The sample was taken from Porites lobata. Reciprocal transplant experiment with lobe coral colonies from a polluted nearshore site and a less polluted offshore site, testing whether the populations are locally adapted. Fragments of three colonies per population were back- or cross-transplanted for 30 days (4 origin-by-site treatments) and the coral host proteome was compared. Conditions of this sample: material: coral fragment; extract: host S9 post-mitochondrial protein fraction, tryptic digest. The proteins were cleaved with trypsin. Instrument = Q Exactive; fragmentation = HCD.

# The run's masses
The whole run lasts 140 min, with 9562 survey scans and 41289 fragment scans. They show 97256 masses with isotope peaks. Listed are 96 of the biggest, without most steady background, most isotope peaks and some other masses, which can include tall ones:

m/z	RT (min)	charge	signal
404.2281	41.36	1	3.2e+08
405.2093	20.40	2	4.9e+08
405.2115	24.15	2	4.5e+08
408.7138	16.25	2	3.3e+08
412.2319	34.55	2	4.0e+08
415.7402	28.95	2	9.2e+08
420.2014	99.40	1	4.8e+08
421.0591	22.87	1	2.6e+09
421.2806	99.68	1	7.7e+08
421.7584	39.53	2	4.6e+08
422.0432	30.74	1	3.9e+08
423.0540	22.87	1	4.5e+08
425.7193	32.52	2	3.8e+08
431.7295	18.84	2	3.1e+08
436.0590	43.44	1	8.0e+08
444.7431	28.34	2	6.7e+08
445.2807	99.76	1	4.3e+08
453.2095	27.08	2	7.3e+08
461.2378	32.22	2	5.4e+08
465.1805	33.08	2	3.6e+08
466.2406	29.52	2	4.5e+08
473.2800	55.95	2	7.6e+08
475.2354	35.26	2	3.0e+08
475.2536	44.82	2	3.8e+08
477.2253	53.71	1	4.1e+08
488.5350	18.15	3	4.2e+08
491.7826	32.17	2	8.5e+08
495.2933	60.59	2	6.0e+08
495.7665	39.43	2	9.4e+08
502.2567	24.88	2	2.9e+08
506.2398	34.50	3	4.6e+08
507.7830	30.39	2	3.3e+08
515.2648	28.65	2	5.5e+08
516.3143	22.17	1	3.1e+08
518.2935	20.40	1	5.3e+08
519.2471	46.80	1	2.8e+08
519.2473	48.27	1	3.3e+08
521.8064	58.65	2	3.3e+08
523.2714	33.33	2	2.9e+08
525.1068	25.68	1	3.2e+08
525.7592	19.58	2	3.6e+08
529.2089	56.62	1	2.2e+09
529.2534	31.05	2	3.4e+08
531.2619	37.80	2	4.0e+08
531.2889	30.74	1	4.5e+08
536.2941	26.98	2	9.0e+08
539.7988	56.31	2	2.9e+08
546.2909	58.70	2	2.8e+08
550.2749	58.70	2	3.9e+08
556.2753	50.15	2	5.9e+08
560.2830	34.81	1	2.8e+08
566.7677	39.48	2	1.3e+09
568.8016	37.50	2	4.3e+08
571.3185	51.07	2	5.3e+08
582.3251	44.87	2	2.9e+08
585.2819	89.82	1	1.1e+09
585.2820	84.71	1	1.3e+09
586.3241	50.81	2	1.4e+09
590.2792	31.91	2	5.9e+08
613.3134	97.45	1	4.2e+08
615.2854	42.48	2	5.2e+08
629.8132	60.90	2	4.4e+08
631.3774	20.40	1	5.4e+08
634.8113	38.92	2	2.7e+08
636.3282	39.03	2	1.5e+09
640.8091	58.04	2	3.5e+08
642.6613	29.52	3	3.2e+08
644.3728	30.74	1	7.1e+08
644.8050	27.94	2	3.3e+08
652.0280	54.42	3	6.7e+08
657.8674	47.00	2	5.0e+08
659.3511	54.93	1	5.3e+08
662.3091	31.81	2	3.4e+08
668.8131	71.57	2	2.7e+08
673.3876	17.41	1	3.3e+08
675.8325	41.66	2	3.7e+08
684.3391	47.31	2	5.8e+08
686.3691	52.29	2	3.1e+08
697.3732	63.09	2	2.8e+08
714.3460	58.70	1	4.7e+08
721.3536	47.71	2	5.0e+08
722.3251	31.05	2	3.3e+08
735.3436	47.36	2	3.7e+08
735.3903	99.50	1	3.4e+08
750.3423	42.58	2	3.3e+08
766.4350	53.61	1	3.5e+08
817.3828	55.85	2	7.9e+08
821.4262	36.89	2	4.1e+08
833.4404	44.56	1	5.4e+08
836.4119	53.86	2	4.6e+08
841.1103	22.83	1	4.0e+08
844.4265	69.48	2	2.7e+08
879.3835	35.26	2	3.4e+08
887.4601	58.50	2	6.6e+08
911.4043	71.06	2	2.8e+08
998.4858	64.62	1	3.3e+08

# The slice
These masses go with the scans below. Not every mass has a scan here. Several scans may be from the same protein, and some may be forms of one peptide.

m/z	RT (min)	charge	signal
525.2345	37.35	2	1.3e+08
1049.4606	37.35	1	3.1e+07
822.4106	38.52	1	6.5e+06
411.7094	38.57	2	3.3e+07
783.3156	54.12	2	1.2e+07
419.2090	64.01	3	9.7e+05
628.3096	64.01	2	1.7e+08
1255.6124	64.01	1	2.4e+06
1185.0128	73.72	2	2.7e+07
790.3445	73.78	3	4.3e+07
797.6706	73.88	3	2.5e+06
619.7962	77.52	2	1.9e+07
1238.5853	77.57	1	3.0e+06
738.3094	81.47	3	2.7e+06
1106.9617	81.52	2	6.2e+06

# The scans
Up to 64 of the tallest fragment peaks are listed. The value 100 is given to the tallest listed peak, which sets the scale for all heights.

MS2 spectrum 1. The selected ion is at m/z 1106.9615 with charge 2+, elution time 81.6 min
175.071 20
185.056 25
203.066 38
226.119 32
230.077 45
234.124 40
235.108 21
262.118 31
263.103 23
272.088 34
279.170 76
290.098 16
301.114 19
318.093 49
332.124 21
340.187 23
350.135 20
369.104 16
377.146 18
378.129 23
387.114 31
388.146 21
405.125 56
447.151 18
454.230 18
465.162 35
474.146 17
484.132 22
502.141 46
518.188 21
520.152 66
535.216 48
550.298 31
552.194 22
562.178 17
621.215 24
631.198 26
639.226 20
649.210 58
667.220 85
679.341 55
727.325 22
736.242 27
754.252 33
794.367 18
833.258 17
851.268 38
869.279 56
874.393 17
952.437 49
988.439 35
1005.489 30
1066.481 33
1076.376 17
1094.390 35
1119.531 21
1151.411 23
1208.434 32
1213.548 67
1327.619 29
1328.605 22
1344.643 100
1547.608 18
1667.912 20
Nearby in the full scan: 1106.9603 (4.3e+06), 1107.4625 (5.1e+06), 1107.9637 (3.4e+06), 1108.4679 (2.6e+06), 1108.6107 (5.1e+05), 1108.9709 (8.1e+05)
Call: DSSDDFSDPQGGPLESADNFL 99%
Source protein: Uncharacterized protein (PLOB_00033580, A0ABN8NZN7)
Peaks accounted for: 175.071 [a2]; 185.056 [b2-H2O]; 203.066 [b2]; 226.119 [PQ internal]; 230.077 [DN internal]; 234.124 [NF-CO internal]; 235.108 [FS internal]; 262.118 [NF internal]; 263.103 [DF internal]; 272.088 [b3-H2O]; 279.170 [y2]; 290.098 [b3]; 301.114 [ADN internal]; 318.093 [SDD internal]; 332.124 [DFS-H2O internal]; 340.187 [PLE internal]; 350.135 [DFS internal]; 377.146 [DNF internal]; 378.129 [DDF internal]; 387.114 [b4-H2O]; 388.146 [SADN internal]; 405.125 [b4]; 465.162 [SDDF internal]; 502.141 [b5-H2O]; 520.152 [b5]; 550.298 [PQGGPL internal]; 639.226 [a6]; 649.210 [b6-H2O]; 667.220 [b6]; 736.242 [b7-H2O]; 754.252 [b7]; 851.268 [b8-H2O]; 869.279 [b8]; 1005.489 [y9]; 1076.376 [b10-H2O]; 1094.390 [b10]; 1119.531 [y11]; 1151.411 [b11]; 1208.434 [b12]; 1327.619 [y13-NH3]; 1344.643 [y13]; 1547.608 [b15]

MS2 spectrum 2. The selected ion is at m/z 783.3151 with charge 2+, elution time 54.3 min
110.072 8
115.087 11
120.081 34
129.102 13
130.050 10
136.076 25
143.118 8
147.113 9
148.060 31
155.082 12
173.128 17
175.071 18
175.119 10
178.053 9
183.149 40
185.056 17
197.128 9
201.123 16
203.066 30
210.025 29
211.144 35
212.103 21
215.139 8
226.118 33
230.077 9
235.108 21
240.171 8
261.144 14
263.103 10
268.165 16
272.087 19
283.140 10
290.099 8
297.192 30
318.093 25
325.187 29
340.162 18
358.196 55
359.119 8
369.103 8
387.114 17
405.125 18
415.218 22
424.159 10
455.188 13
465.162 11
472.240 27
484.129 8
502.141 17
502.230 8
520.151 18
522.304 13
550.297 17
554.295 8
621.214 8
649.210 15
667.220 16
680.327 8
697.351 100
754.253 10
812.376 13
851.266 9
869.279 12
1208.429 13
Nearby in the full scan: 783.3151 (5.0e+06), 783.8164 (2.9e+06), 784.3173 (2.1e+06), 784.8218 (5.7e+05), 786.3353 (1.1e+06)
Against scan 1, the neutral mass is about 647.29 Da lighter. Shared peaks include that scan's b2, b3, b4, b5, b6, b7, b8 and b12. Moved by the same mass: scan 1's y9 to 358.196 (y3 here), y11 to 472.240 (y5 here), y13 to 697.351 (y7 here).
Call: DSSDDFSDPQGGPLE 99%
Source protein: Uncharacterized protein (PLOB_00033580, A0ABN8NZN7)
Peaks accounted for: 120.081 [Imm-F]; 130.050 [y1-H2O]; 148.060 [y1]; 155.082 [GP internal]; 175.071 [a2]; 183.149 [PL-CO internal]; 185.056 [b2-H2O]; 203.066 [b2]; 211.144 [PL internal]; 212.103 [GGP internal]; 226.118 [PQ internal]; 235.108 [FS internal]; 261.144 [y2]; 263.103 [DF internal]; 268.165 [GPL internal]; 272.087 [b3-H2O]; 283.140 [PQG internal]; 290.099 [b3]; 318.093 [SDD internal]; 325.187 [GGPL internal]; 340.162 [PQGG internal]; 358.196 [y3]; 387.114 [b4-H2O]; 405.125 [b4]; 415.218 [y4]; 465.162 [SDDF internal]; 472.240 [y5]; 502.141 [b5-H2O]; 520.151 [b5]; 550.297 [PQGGPL internal]; 649.210 [b6-H2O]; 667.220 [b6]; 680.327 [y7-NH3]; 697.351 [y7]; 754.253 [b7]; 812.376 [y8]; 851.266 [b8-H2O]; 869.279 [b8]; 1208.429 [b12]

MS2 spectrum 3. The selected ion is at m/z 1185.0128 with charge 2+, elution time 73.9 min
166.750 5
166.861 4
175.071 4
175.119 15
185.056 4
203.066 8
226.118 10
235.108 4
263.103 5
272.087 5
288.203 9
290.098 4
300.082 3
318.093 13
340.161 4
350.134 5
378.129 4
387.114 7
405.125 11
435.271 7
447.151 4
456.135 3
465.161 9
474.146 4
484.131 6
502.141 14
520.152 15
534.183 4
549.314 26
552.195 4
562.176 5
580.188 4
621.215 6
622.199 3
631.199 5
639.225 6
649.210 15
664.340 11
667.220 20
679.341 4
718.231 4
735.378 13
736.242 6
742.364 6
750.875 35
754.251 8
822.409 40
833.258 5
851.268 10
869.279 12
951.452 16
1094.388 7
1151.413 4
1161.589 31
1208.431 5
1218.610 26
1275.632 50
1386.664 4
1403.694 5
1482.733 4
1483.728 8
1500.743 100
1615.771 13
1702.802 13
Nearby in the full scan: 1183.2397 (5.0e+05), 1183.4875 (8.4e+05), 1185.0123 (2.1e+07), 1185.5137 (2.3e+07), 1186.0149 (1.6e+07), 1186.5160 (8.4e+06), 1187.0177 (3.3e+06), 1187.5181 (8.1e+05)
Against scan 1, the neutral mass is about 156.10 Da heavier. Recurring here: that scan's b4, b5, b6, b7, b8, b10, b11 and b12. Moved by the same mass: scan 1's y2 to 435.271 (y3 here), y9 to 1161.589 (y10 here), y11 to 1275.632 (y12 here), y13 to 1500.743 (y14 here).
Call: DSSDDFSDPQGGPLESADNFLR 99%
Source protein: Uncharacterized protein (PLOB_00033580, A0ABN8NZN7)
Peaks accounted for: 175.071 [a2]; 175.119 [y1]; 185.056 [b2-H2O]; 203.066 [b2]; 226.118 [PQ internal]; 235.108 [FS internal]; 263.103 [DF internal]; 272.087 [b3-H2O]; 288.203 [y2]; 290.098 [b3]; 300.082 [SDD-H2O internal]; 318.093 [SDD internal]; 340.161 [PQGG internal]; 350.134 [DFS internal]; 378.129 [DDF internal]; 387.114 [b4-H2O]; 405.125 [b4]; 435.271 [y3]; 465.161 [SDDF internal]; 502.141 [b5-H2O]; 520.152 [b5]; 549.314 [y4]; 639.225 [a6]; 649.210 [b6-H2O]; 664.340 [y5]; 667.220 [b6]; 735.378 [y6]; 736.242 [b7-H2O]; 742.364 [y14-NH3++]; 750.875 [y14++]; 754.251 [b7]; 822.409 [y7]; 851.268 [b8-H2O]; 869.279 [b8]; 951.452 [y8]; 1094.388 [b10]; 1151.413 [b11]; 1161.589 [y10]; 1208.431 [b12]; 1218.610 [y11]; 1275.632 [y12]; 1386.664 [y13-NH3]; 1403.694 [y13]; 1482.733 [y14-H2O]; 1483.728 [y14-NH3]; 1500.743 [y14]; 1615.771 [y15]; 1702.802 [y16]

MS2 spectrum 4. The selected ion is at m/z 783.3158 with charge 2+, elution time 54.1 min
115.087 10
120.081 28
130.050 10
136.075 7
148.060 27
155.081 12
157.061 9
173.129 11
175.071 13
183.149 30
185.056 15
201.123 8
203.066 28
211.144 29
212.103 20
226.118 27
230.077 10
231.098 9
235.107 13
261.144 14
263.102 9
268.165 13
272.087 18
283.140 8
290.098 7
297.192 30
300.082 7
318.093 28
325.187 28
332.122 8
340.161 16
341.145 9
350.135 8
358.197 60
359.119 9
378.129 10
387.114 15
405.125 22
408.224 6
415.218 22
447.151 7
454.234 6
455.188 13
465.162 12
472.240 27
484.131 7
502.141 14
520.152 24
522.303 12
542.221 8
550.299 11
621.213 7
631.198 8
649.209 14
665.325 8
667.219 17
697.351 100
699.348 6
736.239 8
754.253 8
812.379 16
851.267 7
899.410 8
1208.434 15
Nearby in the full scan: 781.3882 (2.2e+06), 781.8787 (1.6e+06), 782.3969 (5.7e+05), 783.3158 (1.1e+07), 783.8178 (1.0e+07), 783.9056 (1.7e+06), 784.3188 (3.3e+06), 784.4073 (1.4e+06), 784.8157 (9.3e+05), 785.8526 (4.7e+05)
Same precursor as scan 2 and at about the same time. Recurring here: that scan's b12, y1, y2, y3, y4, y5, y7 and y8.
Call: DSSDDFSDPQGGPLE 99%
Source protein: Uncharacterized protein (PLOB_00033580, A0ABN8NZN7)
Peaks accounted for: 120.081 [Imm-F]; 130.050 [y1-H2O]; 148.060 [y1]; 155.081 [GP internal]; 175.071 [a2]; 183.149 [PL-CO internal]; 185.056 [b2-H2O]; 203.066 [b2]; 211.144 [PL internal]; 212.103 [GGP internal]; 226.118 [PQ internal]; 235.107 [FS internal]; 261.144 [y2]; 263.102 [DF internal]; 268.165 [GPL internal]; 272.087 [b3-H2O]; 283.140 [PQG internal]; 290.098 [b3]; 300.082 [SDD-H2O internal]; 318.093 [SDD internal]; 325.187 [GGPL internal]; 332.122 [DFS-H2O internal]; 340.161 [PQGG internal]; 341.145 [DPQ internal]; 350.135 [DFS internal]; 358.197 [y3]; 378.129 [DDF internal]; 387.114 [b4-H2O]; 405.125 [b4]; 415.218 [y4]; 454.234 [y5-H2O]; 465.162 [SDDF internal]; 472.240 [y5]; 502.141 [b5-H2O]; 520.152 [b5]; 550.299 [PQGGPL internal]; 649.209 [b6-H2O]; 667.219 [b6]; 697.351 [y7]; 736.239 [b7-H2O]; 754.253 [b7]; 812.379 [y8]; 851.267 [b8-H2O]; 899.410 [y9]; 1208.434 [b12]

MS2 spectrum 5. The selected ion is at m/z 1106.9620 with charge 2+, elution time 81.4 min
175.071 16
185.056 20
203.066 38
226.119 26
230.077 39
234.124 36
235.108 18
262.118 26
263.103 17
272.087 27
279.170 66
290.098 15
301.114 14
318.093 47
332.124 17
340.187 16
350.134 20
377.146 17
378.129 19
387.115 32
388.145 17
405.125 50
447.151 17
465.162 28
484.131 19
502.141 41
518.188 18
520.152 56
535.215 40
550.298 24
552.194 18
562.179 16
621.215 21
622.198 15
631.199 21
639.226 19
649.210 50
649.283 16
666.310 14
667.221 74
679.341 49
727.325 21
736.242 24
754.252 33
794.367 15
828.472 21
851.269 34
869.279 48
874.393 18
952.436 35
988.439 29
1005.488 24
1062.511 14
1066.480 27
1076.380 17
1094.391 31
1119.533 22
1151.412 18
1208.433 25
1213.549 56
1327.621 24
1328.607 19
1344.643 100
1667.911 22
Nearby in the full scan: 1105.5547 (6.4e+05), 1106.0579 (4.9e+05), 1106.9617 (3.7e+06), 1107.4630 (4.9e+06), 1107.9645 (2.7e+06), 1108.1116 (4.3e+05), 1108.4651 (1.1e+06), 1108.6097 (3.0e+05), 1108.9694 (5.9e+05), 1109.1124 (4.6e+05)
Same precursor as scan 1 and at about the same time. Shared peaks include scan 1's b8, b10, b11, b12, y2, y9, y11 and y13.
Call: DSSDDFSDPQGGPLESADNFL 99%
Source protein: Uncharacterized protein (PLOB_00033580, A0ABN8NZN7)
Peaks accounted for: 175.071 [a2]; 185.056 [b2-H2O]; 203.066 [b2]; 226.119 [PQ internal]; 230.077 [DN internal]; 234.124 [NF-CO internal]; 235.108 [FS internal]; 262.118 [NF internal]; 263.103 [DF internal]; 272.087 [b3-H2O]; 279.170 [y2]; 290.098 [b3]; 301.114 [ADN internal]; 318.093 [SDD internal]; 332.124 [DFS-H2O internal]; 340.187 [PLE internal]; 350.134 [DFS internal]; 377.146 [DNF internal]; 378.129 [DDF internal]; 387.115 [b4-H2O]; 388.145 [SADN internal]; 405.125 [b4]; 465.162 [SDDF internal]; 502.141 [b5-H2O]; 520.152 [b5]; 550.298 [PQGGPL internal]; 639.226 [a6]; 649.210 [b6-H2O]; 649.283 [y6-NH3]; 666.310 [y6]; 667.221 [b6]; 736.242 [b7-H2O]; 754.252 [b7]; 851.269 [b8-H2O]; 869.279 [b8]; 1005.488 [y9]; 1062.511 [y10]; 1076.380 [b10-H2O]; 1094.391 [b10]; 1119.533 [y11]; 1151.412 [b11]; 1208.433 [b12]; 1327.621 [y13-NH3]; 1344.643 [y13]

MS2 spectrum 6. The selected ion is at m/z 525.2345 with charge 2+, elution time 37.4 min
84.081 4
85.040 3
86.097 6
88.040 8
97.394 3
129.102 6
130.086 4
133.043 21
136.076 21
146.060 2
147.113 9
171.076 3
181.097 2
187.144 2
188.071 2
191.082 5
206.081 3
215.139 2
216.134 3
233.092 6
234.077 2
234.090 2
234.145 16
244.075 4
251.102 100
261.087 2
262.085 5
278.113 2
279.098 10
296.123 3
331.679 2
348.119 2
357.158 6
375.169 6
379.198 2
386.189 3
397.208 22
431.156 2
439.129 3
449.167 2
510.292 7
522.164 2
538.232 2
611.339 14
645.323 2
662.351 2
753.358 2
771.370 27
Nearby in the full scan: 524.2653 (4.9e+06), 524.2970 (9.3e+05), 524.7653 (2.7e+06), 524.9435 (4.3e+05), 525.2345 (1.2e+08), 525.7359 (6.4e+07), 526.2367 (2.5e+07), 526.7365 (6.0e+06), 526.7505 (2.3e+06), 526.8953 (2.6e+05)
Call: DYC(cam)TIYSK 99%
Source protein: Uncharacterized protein (PLOB_00033580, A0ABN8NZN7)
Peaks accounted for: 84.081 [Imm-K-NH3]; 86.097 [Imm-L/I]; 88.040 [a1]; 129.102 [y1-H2O]; 130.086 [y1-NH3]; 133.043 [Imm-C(cam)]; 136.076 [Imm-Y]; 147.113 [y1]; 187.144 [TI-CO internal]; 215.139 [TI internal]; 216.134 [y2-H2O]; 234.090 [C(cam)T-CO internal]; 234.145 [y2]; 244.075 [C(cam)T-H2O internal]; 251.102 [a2]; 261.087 [b2-H2O]; 262.085 [C(cam)T internal]; 279.098 [b2]; 357.158 [C(cam)TI-H2O internal]; 375.169 [C(cam)TI internal]; 379.198 [y3-H2O]; 386.189 [y6++]; 397.208 [y3]; 439.129 [b3]; 510.292 [y4]; 522.164 [b4-H2O]; 538.232 [YC(cam)TI internal]; 611.339 [y5]; 753.358 [y6-H2O]; 771.370 [y6]

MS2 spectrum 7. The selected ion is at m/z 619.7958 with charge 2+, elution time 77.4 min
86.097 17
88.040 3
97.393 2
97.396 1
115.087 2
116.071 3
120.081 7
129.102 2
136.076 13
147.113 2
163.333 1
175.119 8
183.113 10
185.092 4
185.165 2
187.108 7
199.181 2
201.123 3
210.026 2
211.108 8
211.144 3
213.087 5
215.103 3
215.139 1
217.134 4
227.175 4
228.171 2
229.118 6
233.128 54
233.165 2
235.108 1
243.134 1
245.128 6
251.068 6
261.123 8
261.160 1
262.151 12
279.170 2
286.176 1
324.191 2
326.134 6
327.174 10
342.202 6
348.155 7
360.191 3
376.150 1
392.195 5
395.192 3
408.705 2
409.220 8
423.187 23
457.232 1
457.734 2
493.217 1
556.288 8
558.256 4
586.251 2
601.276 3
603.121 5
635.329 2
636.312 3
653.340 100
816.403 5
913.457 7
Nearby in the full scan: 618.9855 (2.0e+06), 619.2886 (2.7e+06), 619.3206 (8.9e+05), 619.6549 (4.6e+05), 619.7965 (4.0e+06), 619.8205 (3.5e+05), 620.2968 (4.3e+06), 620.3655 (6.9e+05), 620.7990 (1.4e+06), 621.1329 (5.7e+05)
Call: (pyro)-QVDPYPFFSR 99%
Source protein: Uncharacterized protein (PLOB_00033580, A0ABN8NZN7)
Peaks accounted for: 88.040 [Imm-D]; 120.081 [Imm-F]; 136.076 [Imm-Y]; 175.119 [y1]; 183.113 [a2]; 185.092 [DP-CO internal]; 187.108 [VD-CO internal]; 211.108 [b2]; 213.087 [DP internal]; 215.103 [VD internal]; 217.134 [PF-CO internal]; 233.128 [PY-CO internal]; 235.108 [FS internal]; 245.128 [PF internal]; 261.123 [PY internal]; 262.151 [y2]; 326.134 [b3]; 327.174 [y5++]; 376.150 [DPY internal]; 392.195 [y3-NH3]; 395.192 [a4]; 408.705 [y6++]; 409.220 [y3]; 423.187 [b4]; 457.232 [y7++]; 556.288 [y4]; 558.256 [a5]; 586.251 [b5]; 635.329 [y5-H2O]; 636.312 [y5-NH3]; 653.340 [y5]; 816.403 [y6]; 913.457 [y7]

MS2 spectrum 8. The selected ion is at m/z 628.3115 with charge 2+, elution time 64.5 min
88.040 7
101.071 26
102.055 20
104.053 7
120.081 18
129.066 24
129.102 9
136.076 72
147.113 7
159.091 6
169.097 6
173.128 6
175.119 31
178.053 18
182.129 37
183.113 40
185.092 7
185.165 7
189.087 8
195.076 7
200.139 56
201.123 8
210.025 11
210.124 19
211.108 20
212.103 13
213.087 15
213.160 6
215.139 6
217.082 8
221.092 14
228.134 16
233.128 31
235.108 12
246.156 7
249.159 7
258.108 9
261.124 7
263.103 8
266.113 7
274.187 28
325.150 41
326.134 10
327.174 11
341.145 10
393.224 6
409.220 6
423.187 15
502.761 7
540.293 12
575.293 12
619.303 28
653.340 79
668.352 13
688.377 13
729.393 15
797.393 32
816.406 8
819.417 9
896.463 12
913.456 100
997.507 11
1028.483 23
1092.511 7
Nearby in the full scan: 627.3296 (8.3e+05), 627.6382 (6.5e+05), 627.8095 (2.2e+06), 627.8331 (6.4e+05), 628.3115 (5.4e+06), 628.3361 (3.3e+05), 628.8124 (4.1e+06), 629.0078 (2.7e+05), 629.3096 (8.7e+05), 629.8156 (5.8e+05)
Relative to scan 7, this peptide measures about 17.03 Da heavier. Shared peaks include that scan's y1, y3, y5, y5++, y6 and y7. Shifted by that mass: scan 7's b2 to 228.134.
Call: QVDPYPFFSR 99%
Source protein: Uncharacterized protein (PLOB_00033580, A0ABN8NZN7)
Peaks accounted for: 88.040 [Imm-D]; 101.071 [a1]; 120.081 [Imm-F]; 136.076 [Imm-Y]; 175.119 [y1]; 185.092 [DP-CO internal]; 200.139 [a2]; 210.124 [b2-H2O]; 211.108 [b2-NH3]; 213.087 [DP internal]; 228.134 [b2]; 233.128 [PY-CO internal]; 235.108 [FS internal]; 261.124 [PY internal]; 325.150 [b3-H2O]; 326.134 [b3-NH3]; 327.174 [y5++]; 409.220 [y3]; 423.187 [b4-NH3]; 619.303 [p-H2O++]; 653.340 [y5]; 816.406 [y6]; 913.456 [y7]; 1028.483 [y8]

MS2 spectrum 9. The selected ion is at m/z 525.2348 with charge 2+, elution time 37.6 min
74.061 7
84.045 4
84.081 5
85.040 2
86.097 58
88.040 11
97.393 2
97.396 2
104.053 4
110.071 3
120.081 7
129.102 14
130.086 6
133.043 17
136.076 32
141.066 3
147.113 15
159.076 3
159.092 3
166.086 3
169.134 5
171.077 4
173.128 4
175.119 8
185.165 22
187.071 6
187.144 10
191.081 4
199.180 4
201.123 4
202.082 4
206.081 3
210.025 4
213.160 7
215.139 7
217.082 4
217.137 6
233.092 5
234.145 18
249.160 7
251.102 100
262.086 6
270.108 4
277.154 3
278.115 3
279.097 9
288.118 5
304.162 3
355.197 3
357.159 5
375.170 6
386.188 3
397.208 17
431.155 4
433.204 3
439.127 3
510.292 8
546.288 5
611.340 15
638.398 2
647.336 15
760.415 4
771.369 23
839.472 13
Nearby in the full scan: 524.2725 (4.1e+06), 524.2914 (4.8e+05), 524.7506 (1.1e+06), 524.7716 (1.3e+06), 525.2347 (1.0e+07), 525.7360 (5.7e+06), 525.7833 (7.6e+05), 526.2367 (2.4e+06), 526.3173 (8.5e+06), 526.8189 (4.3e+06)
The same precursor as scan 6 and at about the same time. The peaks in common include that scan's b3, y1, y2, y3, y4, y5, y6 and y6++.
Call: DYC(cam)TIYSK 99%
Source protein: Uncharacterized protein (PLOB_00033580, A0ABN8NZN7)
Peaks accounted for: 74.061 [Imm-T]; 84.081 [Imm-K-NH3]; 86.097 [Imm-L/I]; 88.040 [a1]; 129.102 [y1-H2O]; 130.086 [y1-NH3]; 133.043 [Imm-C(cam)]; 136.076 [Imm-Y]; 147.113 [y1]; 187.144 [TI-CO internal]; 215.139 [TI internal]; 234.145 [y2]; 249.160 [IY-CO internal]; 251.102 [a2]; 262.086 [C(cam)T internal]; 277.154 [IY internal]; 279.097 [b2]; 357.159 [C(cam)TI-H2O internal]; 375.170 [C(cam)TI internal]; 386.188 [y6++]; 397.208 [y3]; 439.127 [b3]; 510.292 [y4]; 611.340 [y5]; 771.369 [y6]

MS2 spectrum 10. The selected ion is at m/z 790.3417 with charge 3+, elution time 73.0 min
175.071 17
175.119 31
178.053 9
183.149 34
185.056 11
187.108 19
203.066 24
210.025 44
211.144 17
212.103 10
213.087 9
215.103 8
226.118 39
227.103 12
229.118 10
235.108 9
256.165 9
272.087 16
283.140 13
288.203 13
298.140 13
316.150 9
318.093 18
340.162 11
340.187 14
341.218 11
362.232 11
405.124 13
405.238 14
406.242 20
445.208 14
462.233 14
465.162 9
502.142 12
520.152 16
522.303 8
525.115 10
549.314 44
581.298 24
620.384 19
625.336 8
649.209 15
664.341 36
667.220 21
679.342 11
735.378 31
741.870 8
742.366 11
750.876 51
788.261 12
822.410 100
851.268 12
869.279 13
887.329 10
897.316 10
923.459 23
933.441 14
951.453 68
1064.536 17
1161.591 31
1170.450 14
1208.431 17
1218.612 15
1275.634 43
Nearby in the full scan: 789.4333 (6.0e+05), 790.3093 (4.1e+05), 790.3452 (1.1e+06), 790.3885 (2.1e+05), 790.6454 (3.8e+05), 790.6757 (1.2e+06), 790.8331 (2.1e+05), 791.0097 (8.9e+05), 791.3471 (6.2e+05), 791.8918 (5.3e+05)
Same neutral mass as scan 3, at another charge. Shared peaks include that scan's y5, y6, y7, y8, y10, y11, y12 and y14++.
Call: DSSDDFSDPQGGPLESADNFLR 99%
Source protein: Uncharacterized protein (PLOB_00033580, A0ABN8NZN7)
Peaks accounted for: 175.071 [a2]; 175.119 [y1]; 183.149 [PL-CO internal]; 185.056 [b2-H2O]; 203.066 [b2]; 211.144 [PL internal]; 212.103 [GGP internal]; 213.087 [DP internal]; 226.118 [PQ internal]; 235.108 [FS internal]; 272.087 [b3-H2O]; 283.140 [PQG internal]; 288.203 [y2]; 318.093 [SDD internal]; 340.162 [PQGG internal]; 340.187 [PLE internal]; 405.124 [b4]; 465.162 [SDDF internal]; 502.142 [b5-H2O]; 520.152 [b5]; 549.314 [y4]; 581.298 [y10++]; 649.209 [b6-H2O]; 664.341 [y5]; 667.220 [b6]; 735.378 [y6]; 741.870 [y14-H2O++]; 742.366 [y14-NH3++]; 750.876 [y14++]; 822.410 [y7]; 851.268 [b8-H2O]; 869.279 [b8]; 933.441 [y8-H2O]; 951.453 [y8]; 1064.536 [y9]; 1161.591 [y10]; 1208.431 [b12]; 1218.612 [y11]; 1275.634 [y12]

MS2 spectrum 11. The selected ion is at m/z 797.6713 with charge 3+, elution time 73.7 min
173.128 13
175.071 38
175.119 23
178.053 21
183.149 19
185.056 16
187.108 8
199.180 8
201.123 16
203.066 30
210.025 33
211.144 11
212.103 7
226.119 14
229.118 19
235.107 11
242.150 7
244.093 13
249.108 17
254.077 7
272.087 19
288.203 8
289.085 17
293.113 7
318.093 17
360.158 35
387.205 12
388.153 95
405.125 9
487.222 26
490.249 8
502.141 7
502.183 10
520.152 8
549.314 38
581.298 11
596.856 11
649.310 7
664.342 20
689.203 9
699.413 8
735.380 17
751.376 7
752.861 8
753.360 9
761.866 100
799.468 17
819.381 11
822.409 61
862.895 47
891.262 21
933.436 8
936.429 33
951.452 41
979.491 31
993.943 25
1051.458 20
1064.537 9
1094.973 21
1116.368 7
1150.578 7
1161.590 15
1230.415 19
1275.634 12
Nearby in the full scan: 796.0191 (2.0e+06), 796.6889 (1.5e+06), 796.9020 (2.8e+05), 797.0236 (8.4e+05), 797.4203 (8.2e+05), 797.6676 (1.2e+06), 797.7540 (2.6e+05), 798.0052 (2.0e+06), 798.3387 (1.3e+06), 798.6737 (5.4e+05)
Compared with scan 3, this peptide measures about 21.98 Da heavier. Shared peaks include scan 3's y2, y4, y5, y6, y7, y8, y10 and y12. Moved by the same mass: scan 3's b8 to 891.262, b10 to 1116.368, b12 to 1230.415.
Call: DSSDDFSDPQGGPLESADNFLR and a sodium ion in place of a proton (+21.982 Da), position not fixed by the fragments 90%
Source protein: Uncharacterized protein (PLOB_00033580, A0ABN8NZN7)
Peaks accounted for: 175.071 [a2]; 175.119 [y1]; 183.149 [PL-CO internal]; 185.056 [b2-H2O]; 203.066 [b2]; 211.144 [PL internal]; 212.103 [GGP internal]; 226.119 [PQ internal]; 235.107 [FS internal]; 272.087 [b3-H2O]; 288.203 [y2]; 318.093 [SDD internal]; 405.125 [b4]; 502.141 [b5-H2O]; 520.152 [b5]; 549.314 [y4]; 581.298 [y10++]; 664.342 [y5]; 735.380 [y6]; 819.381 [y15++]; 822.409 [y7]; 862.895 [y16++]; 891.262 [b8]; 933.436 [y8-H2O]; 936.429 [y17++]; 951.452 [y8]; 993.943 [y18++]; 1051.458 [y19++]; 1064.537 [y9]; 1094.973 [y20++]; 1116.368 [b10]; 1161.590 [y10]; 1230.415 [b12]; 1275.634 [y12]

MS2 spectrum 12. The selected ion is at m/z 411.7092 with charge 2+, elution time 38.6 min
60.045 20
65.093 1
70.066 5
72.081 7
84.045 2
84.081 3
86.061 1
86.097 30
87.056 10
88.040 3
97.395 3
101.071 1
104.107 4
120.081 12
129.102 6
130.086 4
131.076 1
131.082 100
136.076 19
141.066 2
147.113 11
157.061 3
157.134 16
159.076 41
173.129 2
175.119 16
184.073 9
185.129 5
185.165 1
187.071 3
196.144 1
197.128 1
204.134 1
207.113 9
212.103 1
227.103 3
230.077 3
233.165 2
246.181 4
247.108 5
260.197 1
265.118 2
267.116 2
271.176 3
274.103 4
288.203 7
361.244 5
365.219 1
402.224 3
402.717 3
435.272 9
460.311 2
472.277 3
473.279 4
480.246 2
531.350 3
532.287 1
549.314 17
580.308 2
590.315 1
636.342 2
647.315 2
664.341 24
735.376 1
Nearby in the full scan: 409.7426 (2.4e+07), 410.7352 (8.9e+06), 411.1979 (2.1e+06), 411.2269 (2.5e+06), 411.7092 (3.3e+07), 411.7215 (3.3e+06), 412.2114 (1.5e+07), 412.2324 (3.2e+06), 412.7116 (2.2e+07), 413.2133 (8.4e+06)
Relative to scan 10, the neutral mass is about 1546.60 Da lighter. The peaks in common include scan 10's y1, y2, y4, y5 and y6.
Call: SADNFLR 99%
Source protein: Uncharacterized protein (PLOB_00033580, A0ABN8NZN7)
Peaks accounted for: 60.045 [a1]; 86.097 [Imm-L/I]; 87.056 [Imm-N]; 88.040 [Imm-D]; 120.081 [Imm-F]; 131.082 [a2]; 141.066 [b2-H2O]; 159.076 [b2]; 175.119 [y1]; 187.071 [AD internal]; 230.077 [DN internal]; 271.176 [y2-NH3]; 274.103 [b3]; 288.203 [y2]; 435.272 [y3]; 532.287 [y4-NH3]; 549.314 [y4]; 647.315 [y5-NH3]; 664.341 [y5]; 735.376 [y6]

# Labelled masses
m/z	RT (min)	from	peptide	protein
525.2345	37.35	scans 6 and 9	DYC(cam)TIYSK	Uncharacterized protein (A0ABN8NZN7)
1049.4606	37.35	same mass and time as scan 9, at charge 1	DYC(cam)TIYSK	Uncharacterized protein (A0ABN8NZN7)
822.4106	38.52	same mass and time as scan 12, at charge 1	SADNFLR	Uncharacterized protein (A0ABN8NZN7)
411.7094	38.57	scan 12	SADNFLR	Uncharacterized protein (A0ABN8NZN7)
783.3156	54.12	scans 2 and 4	DSSDDFSDPQGGPLE	Uncharacterized protein (A0ABN8NZN7)
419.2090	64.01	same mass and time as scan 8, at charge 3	QVDPYPFFSR	Uncharacterized protein (A0ABN8NZN7)
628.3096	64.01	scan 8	QVDPYPFFSR	Uncharacterized protein (A0ABN8NZN7)
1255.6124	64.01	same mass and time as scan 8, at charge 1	QVDPYPFFSR	Uncharacterized protein (A0ABN8NZN7)
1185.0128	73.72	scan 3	DSSDDFSDPQGGPLESADNFLR	Uncharacterized protein (A0ABN8NZN7)
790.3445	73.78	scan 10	DSSDDFSDPQGGPLESADNFLR	Uncharacterized protein (A0ABN8NZN7)
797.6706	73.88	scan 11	DSSDDFSDPQGGPLESADNFLR with a sodium ion in place of a proton (+21.982 Da); the site is not settled	Uncharacterized protein (A0ABN8NZN7)
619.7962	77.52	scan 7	(pyro)-QVDPYPFFSR	Uncharacterized protein (A0ABN8NZN7)
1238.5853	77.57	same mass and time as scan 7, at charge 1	(pyro)-QVDPYPFFSR	Uncharacterized protein (A0ABN8NZN7)
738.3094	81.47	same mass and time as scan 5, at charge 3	DSSDDFSDPQGGPLESADNFL	Uncharacterized protein (A0ABN8NZN7)
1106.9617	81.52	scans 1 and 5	DSSDDFSDPQGGPLESADNFL	Uncharacterized protein (A0ABN8NZN7)

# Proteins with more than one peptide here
- Scans 1, 2, 3, 4, 5, 6, 7, 8, 9, 10, 11 and 12: 6 peptides of Uncharacterized protein (PLOB_00033580, A0ABN8NZN7). These scans cover residues 665-686, 710-717 and 744-753 of its 1965 residues.